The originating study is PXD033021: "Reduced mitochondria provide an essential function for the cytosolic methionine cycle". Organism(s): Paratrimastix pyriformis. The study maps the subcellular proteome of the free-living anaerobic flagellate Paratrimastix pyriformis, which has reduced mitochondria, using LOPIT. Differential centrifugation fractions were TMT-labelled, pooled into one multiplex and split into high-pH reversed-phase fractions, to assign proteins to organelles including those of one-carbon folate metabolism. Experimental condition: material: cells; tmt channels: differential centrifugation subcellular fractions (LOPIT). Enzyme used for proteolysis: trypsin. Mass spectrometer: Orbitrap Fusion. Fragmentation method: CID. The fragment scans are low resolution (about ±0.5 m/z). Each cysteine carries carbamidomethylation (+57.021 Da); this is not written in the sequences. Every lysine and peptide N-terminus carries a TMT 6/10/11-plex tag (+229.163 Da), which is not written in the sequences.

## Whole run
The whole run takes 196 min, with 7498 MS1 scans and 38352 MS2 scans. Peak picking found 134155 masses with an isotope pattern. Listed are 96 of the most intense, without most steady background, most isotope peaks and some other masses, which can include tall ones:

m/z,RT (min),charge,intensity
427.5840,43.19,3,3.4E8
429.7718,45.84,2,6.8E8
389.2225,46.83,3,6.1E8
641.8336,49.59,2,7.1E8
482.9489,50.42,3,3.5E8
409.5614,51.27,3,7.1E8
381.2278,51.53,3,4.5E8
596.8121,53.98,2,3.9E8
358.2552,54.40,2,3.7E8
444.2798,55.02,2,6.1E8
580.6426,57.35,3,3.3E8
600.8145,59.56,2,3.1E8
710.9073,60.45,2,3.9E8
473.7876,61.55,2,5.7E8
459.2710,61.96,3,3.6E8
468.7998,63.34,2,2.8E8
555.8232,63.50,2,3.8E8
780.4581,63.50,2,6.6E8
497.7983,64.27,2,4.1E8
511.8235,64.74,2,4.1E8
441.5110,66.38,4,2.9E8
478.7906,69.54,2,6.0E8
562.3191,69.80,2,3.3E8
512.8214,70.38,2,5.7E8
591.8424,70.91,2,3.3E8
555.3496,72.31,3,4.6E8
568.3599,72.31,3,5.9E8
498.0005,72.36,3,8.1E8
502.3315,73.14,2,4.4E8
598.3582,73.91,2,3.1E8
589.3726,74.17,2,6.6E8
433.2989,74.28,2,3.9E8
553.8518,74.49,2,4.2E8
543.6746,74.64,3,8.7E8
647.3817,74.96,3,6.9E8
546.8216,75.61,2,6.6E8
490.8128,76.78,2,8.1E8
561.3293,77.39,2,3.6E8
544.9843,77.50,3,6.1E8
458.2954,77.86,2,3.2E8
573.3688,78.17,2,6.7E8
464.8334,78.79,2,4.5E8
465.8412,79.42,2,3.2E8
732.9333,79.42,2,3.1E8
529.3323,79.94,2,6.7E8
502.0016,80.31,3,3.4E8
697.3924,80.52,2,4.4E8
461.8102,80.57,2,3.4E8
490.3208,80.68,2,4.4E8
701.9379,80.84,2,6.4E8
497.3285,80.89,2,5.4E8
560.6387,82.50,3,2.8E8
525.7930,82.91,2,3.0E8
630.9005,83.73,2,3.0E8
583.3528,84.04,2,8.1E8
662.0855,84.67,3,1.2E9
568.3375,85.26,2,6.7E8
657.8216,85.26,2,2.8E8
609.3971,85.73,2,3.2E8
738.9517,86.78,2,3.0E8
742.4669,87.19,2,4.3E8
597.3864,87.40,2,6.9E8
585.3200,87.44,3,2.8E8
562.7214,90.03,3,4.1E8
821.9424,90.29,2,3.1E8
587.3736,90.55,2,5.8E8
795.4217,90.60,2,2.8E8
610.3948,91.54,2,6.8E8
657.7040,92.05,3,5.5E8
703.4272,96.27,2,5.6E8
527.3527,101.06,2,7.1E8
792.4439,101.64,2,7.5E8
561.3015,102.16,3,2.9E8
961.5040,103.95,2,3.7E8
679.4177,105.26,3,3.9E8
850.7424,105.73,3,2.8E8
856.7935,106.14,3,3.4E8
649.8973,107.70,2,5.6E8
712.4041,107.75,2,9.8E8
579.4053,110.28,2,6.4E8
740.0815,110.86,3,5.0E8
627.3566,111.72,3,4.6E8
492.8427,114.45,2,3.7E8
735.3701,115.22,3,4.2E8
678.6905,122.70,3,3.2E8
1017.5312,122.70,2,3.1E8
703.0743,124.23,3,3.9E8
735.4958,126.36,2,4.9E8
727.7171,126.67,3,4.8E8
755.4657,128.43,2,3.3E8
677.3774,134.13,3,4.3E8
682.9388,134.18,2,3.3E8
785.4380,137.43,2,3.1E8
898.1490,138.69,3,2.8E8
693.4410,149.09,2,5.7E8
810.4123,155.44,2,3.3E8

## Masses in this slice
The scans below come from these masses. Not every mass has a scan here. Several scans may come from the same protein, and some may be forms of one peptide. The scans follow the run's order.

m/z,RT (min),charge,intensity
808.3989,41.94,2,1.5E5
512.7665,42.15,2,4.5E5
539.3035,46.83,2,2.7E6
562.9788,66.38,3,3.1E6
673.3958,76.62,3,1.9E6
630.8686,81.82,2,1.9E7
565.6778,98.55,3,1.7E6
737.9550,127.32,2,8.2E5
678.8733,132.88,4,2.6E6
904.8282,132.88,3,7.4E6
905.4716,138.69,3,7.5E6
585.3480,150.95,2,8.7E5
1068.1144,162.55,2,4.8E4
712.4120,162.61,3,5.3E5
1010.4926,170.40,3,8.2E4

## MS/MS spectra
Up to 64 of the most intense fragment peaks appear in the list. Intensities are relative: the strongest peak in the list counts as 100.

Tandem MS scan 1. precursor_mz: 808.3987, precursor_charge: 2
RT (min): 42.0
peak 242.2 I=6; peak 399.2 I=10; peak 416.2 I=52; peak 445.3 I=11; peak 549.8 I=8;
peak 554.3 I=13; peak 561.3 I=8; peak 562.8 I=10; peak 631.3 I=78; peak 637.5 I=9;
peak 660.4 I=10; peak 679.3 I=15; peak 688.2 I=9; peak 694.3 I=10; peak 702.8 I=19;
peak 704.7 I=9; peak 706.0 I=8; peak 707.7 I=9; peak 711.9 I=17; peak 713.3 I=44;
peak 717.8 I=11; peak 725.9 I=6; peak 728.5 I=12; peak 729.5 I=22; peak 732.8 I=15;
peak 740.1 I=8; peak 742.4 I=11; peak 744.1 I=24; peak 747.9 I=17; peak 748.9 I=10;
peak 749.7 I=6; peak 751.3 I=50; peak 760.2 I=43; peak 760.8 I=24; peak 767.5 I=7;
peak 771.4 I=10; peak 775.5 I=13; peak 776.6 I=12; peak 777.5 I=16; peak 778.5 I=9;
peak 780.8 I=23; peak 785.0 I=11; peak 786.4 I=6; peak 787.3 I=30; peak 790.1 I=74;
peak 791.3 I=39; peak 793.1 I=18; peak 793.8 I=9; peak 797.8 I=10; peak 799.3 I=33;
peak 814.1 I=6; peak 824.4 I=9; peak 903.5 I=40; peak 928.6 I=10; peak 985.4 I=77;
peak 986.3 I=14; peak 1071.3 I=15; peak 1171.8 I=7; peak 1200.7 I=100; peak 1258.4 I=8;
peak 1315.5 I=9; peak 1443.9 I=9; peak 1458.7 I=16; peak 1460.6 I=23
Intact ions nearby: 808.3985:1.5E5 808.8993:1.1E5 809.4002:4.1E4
First choice: AGSADGSGAPAEPGSR
Match confidence: 99%
Fragment assignments: 399.2 y4-NH3 | 416.2 y4 | 445.3 b3 | 631.3 b5 | 660.4 a6 | 688.2 b6 | 713.3 y7 | 767.5 y8-NH3 | 799.3 parent-H2O^2 | 824.4 y9-NH3 | 903.5 b9 | 985.4 y11 | 986.3 y11 isotope | 1200.7 b12 | 1258.4 y14 | 1315.5 y15

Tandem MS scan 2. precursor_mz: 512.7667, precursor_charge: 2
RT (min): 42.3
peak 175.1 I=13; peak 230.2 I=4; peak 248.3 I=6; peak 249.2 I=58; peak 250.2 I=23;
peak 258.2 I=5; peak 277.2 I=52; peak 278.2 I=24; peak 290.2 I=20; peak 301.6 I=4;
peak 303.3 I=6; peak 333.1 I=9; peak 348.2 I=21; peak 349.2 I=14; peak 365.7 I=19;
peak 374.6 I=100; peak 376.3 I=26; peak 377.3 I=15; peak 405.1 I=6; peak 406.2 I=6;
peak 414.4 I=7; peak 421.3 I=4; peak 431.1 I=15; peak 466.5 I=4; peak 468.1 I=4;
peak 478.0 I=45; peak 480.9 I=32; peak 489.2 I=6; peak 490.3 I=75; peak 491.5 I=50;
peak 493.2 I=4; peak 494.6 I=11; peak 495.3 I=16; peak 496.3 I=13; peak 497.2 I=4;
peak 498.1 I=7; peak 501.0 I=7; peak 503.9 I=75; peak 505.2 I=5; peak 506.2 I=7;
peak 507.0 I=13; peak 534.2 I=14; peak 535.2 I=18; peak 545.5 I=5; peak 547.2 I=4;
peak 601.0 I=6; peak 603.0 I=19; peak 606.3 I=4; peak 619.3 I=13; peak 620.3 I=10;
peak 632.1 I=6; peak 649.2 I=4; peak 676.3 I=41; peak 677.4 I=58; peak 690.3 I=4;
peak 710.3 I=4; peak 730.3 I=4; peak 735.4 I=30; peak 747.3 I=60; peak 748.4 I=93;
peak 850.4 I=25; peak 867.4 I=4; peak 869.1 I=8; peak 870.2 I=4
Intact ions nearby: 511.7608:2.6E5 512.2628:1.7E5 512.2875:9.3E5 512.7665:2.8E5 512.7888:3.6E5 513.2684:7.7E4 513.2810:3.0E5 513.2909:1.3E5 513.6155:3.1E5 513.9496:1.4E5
First choice: no confident match

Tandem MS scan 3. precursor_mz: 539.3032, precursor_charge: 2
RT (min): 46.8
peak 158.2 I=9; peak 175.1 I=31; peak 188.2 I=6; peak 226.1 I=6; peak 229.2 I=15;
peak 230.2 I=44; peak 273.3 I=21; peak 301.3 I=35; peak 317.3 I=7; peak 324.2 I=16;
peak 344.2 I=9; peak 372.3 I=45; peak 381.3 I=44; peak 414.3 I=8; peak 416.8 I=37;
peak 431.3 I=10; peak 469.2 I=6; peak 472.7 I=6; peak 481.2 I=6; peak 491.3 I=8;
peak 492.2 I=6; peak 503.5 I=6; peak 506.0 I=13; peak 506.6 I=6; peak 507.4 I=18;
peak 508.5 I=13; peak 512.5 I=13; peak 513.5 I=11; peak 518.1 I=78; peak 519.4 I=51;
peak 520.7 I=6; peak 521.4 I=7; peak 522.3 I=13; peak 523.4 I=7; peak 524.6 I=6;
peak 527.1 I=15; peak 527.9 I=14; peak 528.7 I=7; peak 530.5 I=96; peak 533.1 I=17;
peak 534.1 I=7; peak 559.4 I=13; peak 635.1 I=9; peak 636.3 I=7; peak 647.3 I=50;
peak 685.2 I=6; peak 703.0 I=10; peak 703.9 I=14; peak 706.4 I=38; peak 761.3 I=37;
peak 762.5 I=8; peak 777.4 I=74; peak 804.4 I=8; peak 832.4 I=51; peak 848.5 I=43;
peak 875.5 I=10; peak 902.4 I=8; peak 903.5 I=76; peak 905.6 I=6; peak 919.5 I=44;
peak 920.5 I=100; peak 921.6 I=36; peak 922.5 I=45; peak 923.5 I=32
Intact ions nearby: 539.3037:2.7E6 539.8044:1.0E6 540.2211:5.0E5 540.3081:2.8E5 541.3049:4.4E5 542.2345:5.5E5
First choice: AAFQNAAR
Match confidence: 99%
Fragment assignments: 175.1 y1 | 229.2 y2-NH3 | 273.3 a1 | 301.3 b1 | 317.3 y3 | 344.2 a2 | 372.3 b2 | 414.3 y4-NH3 | 431.3 y4 | 491.3 a3 | 519.4 b3 | 530.5 parent-H2O^2 | 559.4 y5 | 647.3 b4 | 706.4 y6 | 761.3 b5 | 762.5 b5 isotope | 777.4 y7 | 804.4 a6 | 832.4 b6 | 875.5 a7 | 903.5 b7

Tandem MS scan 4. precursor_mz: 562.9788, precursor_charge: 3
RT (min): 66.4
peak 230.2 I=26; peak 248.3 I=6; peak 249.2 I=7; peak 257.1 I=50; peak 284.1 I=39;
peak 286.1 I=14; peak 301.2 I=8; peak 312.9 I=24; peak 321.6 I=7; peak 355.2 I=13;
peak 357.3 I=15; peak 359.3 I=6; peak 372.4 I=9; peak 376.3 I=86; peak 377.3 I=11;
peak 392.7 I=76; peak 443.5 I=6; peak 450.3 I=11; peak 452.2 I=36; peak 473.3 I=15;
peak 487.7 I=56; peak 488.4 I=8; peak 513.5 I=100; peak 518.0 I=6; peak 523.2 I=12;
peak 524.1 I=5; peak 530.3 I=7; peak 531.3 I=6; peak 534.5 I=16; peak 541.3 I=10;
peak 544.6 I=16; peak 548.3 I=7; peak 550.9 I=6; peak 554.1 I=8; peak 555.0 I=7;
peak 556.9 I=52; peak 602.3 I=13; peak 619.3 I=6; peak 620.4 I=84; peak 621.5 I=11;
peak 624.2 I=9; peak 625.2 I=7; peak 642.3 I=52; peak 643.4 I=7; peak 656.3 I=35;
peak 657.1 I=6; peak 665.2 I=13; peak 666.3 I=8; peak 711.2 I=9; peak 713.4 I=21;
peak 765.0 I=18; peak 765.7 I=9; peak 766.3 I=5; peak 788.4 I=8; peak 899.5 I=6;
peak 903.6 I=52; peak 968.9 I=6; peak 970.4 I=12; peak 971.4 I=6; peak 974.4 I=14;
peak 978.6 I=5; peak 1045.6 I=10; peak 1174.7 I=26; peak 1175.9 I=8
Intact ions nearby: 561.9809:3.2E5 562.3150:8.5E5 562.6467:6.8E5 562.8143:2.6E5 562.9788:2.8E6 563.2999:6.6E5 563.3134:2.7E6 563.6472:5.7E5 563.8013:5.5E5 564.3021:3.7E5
First choice: unknown

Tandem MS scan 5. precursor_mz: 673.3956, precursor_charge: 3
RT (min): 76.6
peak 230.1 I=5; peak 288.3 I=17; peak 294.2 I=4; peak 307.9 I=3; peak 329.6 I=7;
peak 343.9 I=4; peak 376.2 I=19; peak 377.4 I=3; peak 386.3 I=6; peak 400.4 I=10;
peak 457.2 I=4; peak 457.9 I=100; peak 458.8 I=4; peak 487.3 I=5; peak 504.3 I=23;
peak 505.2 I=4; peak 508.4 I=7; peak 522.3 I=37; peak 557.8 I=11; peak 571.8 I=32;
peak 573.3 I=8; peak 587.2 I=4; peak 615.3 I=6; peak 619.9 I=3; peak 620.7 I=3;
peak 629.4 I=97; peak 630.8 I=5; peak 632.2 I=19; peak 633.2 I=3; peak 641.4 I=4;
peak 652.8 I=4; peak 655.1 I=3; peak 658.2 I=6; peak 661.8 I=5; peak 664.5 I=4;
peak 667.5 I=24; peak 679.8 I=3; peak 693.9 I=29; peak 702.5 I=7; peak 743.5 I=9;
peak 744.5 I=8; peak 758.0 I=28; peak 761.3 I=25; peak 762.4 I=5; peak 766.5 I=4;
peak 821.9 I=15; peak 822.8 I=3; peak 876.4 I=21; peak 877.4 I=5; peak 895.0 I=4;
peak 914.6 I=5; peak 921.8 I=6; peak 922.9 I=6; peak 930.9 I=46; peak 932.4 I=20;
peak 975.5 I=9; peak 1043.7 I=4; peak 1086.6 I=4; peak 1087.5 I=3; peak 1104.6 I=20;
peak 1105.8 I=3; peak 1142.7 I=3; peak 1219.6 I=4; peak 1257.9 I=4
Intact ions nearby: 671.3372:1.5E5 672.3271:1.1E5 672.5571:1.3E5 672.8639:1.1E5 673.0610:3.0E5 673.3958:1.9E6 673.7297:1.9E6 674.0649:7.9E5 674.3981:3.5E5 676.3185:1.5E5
First choice: KVLDEVDEQQK
Match confidence: 99%
Fragment assignments: 294.2 b1^2 | 343.9 b2^2 | 376.2 y1 | 377.4 y1 isotope | 400.4 b3^2 | 457.9 b4^2 | 487.3 y2-NH3 | 504.3 y2 | 505.2 y2 isotope | 522.3 b5^2 | 571.8 b6^2 | 615.3 y3-NH3 | 629.4 b7^2 | 632.2 y3 | 633.2 y3 isotope | 667.5 parent-H2O^3 | 693.9 b8^2 | 743.5 y4-H2O | 758.0 b9^2 | 761.3 y4 | 762.4 y4 isotope | 821.9 b10^2 | 876.4 y5 | 877.4 y5 isotope | 914.6 b4 | 975.5 y6 | 1043.7 b5 | 1104.6 y7 | 1142.7 b6 | 1219.6 y8

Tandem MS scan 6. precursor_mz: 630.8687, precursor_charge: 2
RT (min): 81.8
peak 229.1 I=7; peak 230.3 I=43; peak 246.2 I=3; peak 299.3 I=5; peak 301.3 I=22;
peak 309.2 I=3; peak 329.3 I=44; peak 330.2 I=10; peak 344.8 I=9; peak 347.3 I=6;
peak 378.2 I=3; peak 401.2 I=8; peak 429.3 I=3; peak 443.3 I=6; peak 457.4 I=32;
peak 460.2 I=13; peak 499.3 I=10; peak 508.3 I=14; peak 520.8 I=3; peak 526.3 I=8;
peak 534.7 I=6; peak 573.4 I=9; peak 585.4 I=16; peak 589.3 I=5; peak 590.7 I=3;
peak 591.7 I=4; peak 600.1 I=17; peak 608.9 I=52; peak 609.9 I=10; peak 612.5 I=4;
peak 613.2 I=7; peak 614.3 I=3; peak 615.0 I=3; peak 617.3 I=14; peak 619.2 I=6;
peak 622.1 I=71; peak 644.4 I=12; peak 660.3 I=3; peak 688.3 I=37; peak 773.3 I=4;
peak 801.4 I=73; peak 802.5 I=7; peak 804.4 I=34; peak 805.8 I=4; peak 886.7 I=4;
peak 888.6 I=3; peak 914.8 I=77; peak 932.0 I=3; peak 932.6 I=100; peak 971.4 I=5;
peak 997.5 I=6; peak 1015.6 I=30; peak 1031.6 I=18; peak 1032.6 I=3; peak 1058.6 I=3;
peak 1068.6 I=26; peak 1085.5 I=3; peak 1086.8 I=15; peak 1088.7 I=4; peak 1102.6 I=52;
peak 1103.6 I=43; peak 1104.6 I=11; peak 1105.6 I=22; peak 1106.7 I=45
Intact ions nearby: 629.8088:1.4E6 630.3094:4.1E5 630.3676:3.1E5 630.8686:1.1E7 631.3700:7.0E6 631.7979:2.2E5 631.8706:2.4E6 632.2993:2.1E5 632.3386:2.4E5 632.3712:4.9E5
First choice: VQCALLTAR
Match confidence: 99%
Fragment assignments: 229.1 y2-NH3 | 246.2 y2 | 301.3 a1 | 329.3 b1 | 347.3 y3 | 429.3 a2 | 443.3 y4-NH3 | 457.4 b2 | 460.2 y4 | 573.4 y5 | 589.3 a3 | 617.3 b3 | 622.1 parent-H2O^2 | 644.4 y6 | 688.3 b4 | 801.4 b5 | 802.5 b5 isotope | 804.4 y7 | 914.8 b6 | 932.6 y8 | 997.5 b7-H2O | 1015.6 b7 | 1068.6 b8-H2O | 1086.8 b8

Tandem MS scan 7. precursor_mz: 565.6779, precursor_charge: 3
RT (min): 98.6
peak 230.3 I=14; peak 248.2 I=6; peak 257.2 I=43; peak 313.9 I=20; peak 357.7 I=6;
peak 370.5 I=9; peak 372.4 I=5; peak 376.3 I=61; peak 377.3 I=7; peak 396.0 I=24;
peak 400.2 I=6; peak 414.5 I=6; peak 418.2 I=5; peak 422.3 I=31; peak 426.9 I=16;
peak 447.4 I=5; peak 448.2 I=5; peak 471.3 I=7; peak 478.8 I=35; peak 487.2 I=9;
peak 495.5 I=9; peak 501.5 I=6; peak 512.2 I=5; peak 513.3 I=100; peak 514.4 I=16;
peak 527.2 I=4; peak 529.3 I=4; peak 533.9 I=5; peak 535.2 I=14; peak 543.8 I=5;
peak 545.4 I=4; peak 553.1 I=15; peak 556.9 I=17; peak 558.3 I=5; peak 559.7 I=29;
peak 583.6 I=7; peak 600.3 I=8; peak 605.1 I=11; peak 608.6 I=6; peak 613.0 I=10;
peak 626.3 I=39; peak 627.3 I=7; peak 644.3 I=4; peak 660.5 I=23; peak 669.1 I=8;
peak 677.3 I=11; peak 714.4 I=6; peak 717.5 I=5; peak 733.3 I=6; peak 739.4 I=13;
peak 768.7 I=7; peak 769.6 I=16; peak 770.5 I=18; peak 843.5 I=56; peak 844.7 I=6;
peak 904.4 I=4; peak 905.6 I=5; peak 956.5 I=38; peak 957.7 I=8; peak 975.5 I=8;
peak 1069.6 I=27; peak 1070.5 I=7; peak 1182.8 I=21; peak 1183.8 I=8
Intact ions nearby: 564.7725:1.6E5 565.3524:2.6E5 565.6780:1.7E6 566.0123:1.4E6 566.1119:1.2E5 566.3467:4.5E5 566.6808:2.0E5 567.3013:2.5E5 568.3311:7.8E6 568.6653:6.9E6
First choice: QELNELLIHK
Match confidence: 99%
Fragment assignments: 257.2 y2^2 | 313.9 y3^2 | 370.5 y4^2 | 376.3 y1 | 377.3 y1 isotope | 422.3 b5^2 | 426.9 y5^2 | 478.8 b6^2 | 487.2 b2 | 513.3 y2 | 514.4 y2 isotope | 535.2 b7^2 | 559.7 parent-H2O^3 | 600.3 b3 | 605.1 y8^2 | 626.3 y3 | 627.3 y3 isotope | 660.5 b9^2 or y9-H2O^2 | 714.4 b4 | 739.4 y4 | 843.5 b5 | 956.5 b6 | 957.7 b6 isotope | 1069.6 b7 | 1070.5 b7 isotope | 1182.8 b8 | 1183.8 b8 isotope

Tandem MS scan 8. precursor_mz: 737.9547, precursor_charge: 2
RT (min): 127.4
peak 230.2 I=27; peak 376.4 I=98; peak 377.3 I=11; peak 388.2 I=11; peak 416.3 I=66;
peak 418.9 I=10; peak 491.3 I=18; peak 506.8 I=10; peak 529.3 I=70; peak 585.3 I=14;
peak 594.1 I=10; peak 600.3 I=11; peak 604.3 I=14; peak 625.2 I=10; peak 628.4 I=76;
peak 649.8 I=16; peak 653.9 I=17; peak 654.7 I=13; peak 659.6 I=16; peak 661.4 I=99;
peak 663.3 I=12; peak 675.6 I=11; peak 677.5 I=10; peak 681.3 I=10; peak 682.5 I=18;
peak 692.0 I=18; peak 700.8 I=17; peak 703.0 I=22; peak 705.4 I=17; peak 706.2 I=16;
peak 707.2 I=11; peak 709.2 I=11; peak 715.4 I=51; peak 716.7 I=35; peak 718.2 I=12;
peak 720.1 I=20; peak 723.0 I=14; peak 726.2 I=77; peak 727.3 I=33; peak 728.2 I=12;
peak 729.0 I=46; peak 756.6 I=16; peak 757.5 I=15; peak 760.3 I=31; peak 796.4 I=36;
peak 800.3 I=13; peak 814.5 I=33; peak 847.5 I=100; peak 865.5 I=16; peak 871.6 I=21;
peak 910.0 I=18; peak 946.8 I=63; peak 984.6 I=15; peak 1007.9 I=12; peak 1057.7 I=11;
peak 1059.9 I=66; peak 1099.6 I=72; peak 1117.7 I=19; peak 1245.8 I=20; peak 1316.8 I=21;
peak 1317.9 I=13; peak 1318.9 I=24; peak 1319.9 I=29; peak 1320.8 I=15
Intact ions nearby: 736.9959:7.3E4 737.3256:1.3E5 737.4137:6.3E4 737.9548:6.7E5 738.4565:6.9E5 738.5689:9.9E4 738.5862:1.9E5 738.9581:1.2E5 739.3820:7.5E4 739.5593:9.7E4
First choice: WLVSVGIDK
Match confidence: 99%
Fragment assignments: 376.4 y1 | 377.3 y1 isotope | 388.2 a1 | 416.3 b1 | 491.3 y2 | 529.3 b2 | 604.3 y3 | 628.4 b3 | 661.4 y4 | 715.4 b4 | 729.0 parent-H2O^2 | 760.3 y5 | 796.4 b5-H2O | 814.5 b5 | 847.5 y6 | 871.6 b6 | 946.8 y7 | 984.6 b7 | 1099.6 b8

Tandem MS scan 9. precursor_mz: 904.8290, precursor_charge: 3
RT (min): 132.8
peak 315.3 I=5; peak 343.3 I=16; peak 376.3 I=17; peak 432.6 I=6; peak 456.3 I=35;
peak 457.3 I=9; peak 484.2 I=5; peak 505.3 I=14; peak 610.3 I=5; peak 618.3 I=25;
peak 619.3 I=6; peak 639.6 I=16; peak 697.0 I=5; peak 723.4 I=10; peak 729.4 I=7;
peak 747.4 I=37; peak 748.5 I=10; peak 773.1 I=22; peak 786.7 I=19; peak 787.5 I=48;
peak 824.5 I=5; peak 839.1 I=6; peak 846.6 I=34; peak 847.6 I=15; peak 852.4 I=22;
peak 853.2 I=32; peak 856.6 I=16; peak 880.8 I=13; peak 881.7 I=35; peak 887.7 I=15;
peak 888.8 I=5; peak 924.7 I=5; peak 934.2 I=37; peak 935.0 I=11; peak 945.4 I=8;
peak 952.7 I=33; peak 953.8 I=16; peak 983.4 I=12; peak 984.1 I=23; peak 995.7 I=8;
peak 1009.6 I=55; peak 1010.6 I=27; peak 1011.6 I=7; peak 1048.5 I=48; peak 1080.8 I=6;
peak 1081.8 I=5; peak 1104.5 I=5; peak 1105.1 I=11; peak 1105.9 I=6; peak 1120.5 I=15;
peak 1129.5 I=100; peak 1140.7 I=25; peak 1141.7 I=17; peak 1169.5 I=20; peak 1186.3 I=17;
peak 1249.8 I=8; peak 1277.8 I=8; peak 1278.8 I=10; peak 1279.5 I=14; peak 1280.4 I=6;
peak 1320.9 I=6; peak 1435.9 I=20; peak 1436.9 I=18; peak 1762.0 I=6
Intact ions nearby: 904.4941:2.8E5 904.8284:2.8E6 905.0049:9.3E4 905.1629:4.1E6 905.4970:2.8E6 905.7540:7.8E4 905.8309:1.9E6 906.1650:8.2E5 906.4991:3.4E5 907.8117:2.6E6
First choice: IIPGLTGAPAEADHMYVELEK
Match confidence: 99%
Fragment assignments: 315.3 a1 | 343.3 b1 | 376.3 y1 | 456.3 b2 | 457.3 b2 isotope | 505.3 y2 | 618.3 y3 | 619.3 y3 isotope | 639.6 y8^2 | 697.0 y9^2 | 723.4 y10-H2O^2 or b5 | 729.4 y4-H2O | 747.4 y4 | 748.5 y4 isotope | 824.5 b6 | 846.6 y5 | 847.6 y5 isotope | 852.4 b15^2 | 880.8 y13^2 | 881.7 b7 | 924.7 a8 | 934.2 b16^2 | 945.4 y15^2 | 952.7 b8 | 953.8 b8 isotope | 983.4 b17^2 | 995.7 y16^2 | 1009.6 y6 | 1010.6 y6 isotope | 1048.5 b18^2 | 1080.8 y18^2 | 1104.5 b19^2 | 1129.5 y19^2 | 1140.7 y7 | 1141.7 y7 isotope | 1169.5 b20^2 | 1249.8 b11 | 1277.8 y8 | 1320.9 b12 | 1435.9 b13 | 1436.9 b13 isotope

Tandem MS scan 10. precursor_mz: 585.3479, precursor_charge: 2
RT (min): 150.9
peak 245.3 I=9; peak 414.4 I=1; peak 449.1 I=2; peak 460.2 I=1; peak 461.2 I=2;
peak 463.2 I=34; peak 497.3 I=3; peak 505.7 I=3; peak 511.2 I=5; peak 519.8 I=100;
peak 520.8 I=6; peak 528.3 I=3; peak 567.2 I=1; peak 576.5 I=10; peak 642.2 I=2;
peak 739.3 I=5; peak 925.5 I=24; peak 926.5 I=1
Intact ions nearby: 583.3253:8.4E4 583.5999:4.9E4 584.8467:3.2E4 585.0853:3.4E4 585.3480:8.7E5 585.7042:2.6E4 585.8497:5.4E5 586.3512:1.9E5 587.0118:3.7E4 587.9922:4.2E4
First choice: ALNPNWIL
Match confidence: 99%
Fragment assignments: 245.3 y2 | 511.2 b3-NH3 | 576.5 parent-H2O^2 | 642.2 y5 | 925.5 b6 | 926.5 b6 isotope

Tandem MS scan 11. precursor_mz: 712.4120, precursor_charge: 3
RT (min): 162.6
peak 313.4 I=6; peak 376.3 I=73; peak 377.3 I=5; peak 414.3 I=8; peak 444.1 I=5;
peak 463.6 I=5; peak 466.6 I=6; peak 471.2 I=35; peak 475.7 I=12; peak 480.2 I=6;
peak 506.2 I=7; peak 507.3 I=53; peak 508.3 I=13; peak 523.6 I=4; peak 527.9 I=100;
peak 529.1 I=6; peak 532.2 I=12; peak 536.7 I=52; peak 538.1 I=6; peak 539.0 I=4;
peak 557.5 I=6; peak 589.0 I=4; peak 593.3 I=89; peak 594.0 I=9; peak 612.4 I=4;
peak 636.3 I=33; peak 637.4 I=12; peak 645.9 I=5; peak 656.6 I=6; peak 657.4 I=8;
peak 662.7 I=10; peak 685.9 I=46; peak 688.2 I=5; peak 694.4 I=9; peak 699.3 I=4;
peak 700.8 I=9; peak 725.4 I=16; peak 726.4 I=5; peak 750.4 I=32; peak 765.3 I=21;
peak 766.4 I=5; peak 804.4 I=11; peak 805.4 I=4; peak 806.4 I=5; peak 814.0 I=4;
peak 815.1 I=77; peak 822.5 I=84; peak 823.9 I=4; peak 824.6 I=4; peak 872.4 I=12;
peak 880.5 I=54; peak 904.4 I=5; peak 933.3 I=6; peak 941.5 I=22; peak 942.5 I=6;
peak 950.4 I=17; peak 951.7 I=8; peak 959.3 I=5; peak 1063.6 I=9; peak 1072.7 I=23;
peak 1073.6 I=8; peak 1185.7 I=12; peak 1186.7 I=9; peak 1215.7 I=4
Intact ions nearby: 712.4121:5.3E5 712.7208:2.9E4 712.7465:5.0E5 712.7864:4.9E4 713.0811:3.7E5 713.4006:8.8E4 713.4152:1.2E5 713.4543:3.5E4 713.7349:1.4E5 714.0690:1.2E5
First choice: IAPTIFSILQGEEMK
Match confidence: 99%
Fragment assignments: 376.3 y1 | 377.3 y1 isotope | 414.3 b2 | 471.2 b7-H2O^2 | 475.7 y6^2 | 480.2 b7^2 | 507.3 y2 | 508.3 y2 isotope | 527.9 b8-H2O^2 | 532.2 y7^2 | 536.7 b8^2 | 589.0 y8^2 | 593.3 b9^2 | 612.4 b4 | 636.3 y3 | 637.4 y3 isotope | 657.4 b10^2 | 685.9 b11^2 | 725.4 b5 | 726.4 b5 isotope | 750.4 b12^2 | 765.3 y4 | 766.4 y4 isotope | 815.1 b13^2 | 822.5 y5 | 880.5 b14^2 | 933.3 y6-NH3 | 941.5 b7-H2O | 942.5 b7-H2O isotope | 950.4 y6 | 1063.6 y7 | 1072.7 b8 | 1073.6 b8 isotope | 1185.7 b9 | 1186.7 b9 isotope

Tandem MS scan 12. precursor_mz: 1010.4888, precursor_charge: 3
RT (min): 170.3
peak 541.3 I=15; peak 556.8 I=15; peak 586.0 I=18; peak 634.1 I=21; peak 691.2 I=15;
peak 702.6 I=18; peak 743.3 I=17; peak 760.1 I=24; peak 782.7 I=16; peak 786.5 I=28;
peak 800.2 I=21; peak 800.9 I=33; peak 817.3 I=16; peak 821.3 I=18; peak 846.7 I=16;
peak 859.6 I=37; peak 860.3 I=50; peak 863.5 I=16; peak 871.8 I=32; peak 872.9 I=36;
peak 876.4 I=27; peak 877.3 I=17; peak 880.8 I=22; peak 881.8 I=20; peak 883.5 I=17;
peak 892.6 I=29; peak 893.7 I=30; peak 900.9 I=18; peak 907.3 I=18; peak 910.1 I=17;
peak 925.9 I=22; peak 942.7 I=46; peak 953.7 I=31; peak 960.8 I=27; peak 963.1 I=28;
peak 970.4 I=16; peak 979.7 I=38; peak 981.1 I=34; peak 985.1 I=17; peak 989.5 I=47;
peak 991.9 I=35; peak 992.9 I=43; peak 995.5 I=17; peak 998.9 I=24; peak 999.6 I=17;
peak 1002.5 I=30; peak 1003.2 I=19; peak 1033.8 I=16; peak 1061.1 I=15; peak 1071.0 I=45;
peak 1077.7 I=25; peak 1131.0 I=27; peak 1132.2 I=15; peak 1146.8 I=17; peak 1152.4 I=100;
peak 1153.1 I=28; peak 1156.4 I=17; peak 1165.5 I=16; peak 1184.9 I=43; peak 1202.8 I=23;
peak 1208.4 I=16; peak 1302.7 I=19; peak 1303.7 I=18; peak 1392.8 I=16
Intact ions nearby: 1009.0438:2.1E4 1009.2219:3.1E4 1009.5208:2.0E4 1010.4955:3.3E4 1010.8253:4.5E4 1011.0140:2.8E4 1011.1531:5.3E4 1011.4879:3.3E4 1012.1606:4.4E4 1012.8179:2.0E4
First choice: no reliable match

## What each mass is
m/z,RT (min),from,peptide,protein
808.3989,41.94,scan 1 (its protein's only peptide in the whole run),AGSADGSGAPAEPGSR,Uncharacterized protein (A0ABQ8UXL2) (rests on one peptide)
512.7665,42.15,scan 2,unlabelled,-
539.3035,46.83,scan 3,AAFQNAAR,Radial spoke protein 7 (A0ABQ8UDY9)
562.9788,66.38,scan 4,unlabelled,-
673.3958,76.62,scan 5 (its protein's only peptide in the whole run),KVLDEVDEQQK,ATP synthase F0 subunit 8 (A0ABQ8UJC5) (rests on one peptide)
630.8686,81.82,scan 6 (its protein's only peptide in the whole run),VQCALLTAR,Uncharacterized protein (A0ABQ8UGT3) (rests on one peptide)
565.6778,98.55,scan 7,QELNELLIHK,Radial spoke protein 7 (A0ABQ8UDY9)
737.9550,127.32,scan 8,WLVSVGIDK,Long-chain primary alcohol dehydrogenase AdhA (A0ABQ8UM26)
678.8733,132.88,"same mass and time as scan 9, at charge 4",IIPGLTGAPAEADHMYVELEK,Long-chain primary alcohol dehydrogenase AdhA (A0ABQ8UM26)
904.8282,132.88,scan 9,IIPGLTGAPAEADHMYVELEK,Long-chain primary alcohol dehydrogenase AdhA (A0ABQ8UM26)
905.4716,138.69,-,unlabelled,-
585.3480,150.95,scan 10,ALNPNWIL,Long-chain primary alcohol dehydrogenase AdhA (A0ABQ8UM26)
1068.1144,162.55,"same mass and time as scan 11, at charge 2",IAPTIFSILQGEEMK,Radial spoke protein 7 (A0ABQ8UDY9)
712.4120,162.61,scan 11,IAPTIFSILQGEEMK,Radial spoke protein 7 (A0ABQ8UDY9)
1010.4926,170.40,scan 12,unlabelled,-

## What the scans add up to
- Scans 3, 7 and 11: 3 peptides of Radial spoke protein 7 (PAPYR_8777, A0ABQ8UDY9). These scans cover residues 124-131, 148-157 and 299-313 of its 418 residues.
- Scans 8, 9 and 10: 3 peptides of Long-chain primary alcohol dehydrogenase AdhA (PAPYR_3614, A0ABQ8UM26). These scans cover residues 112-119 and 335-364 of its 420 residues.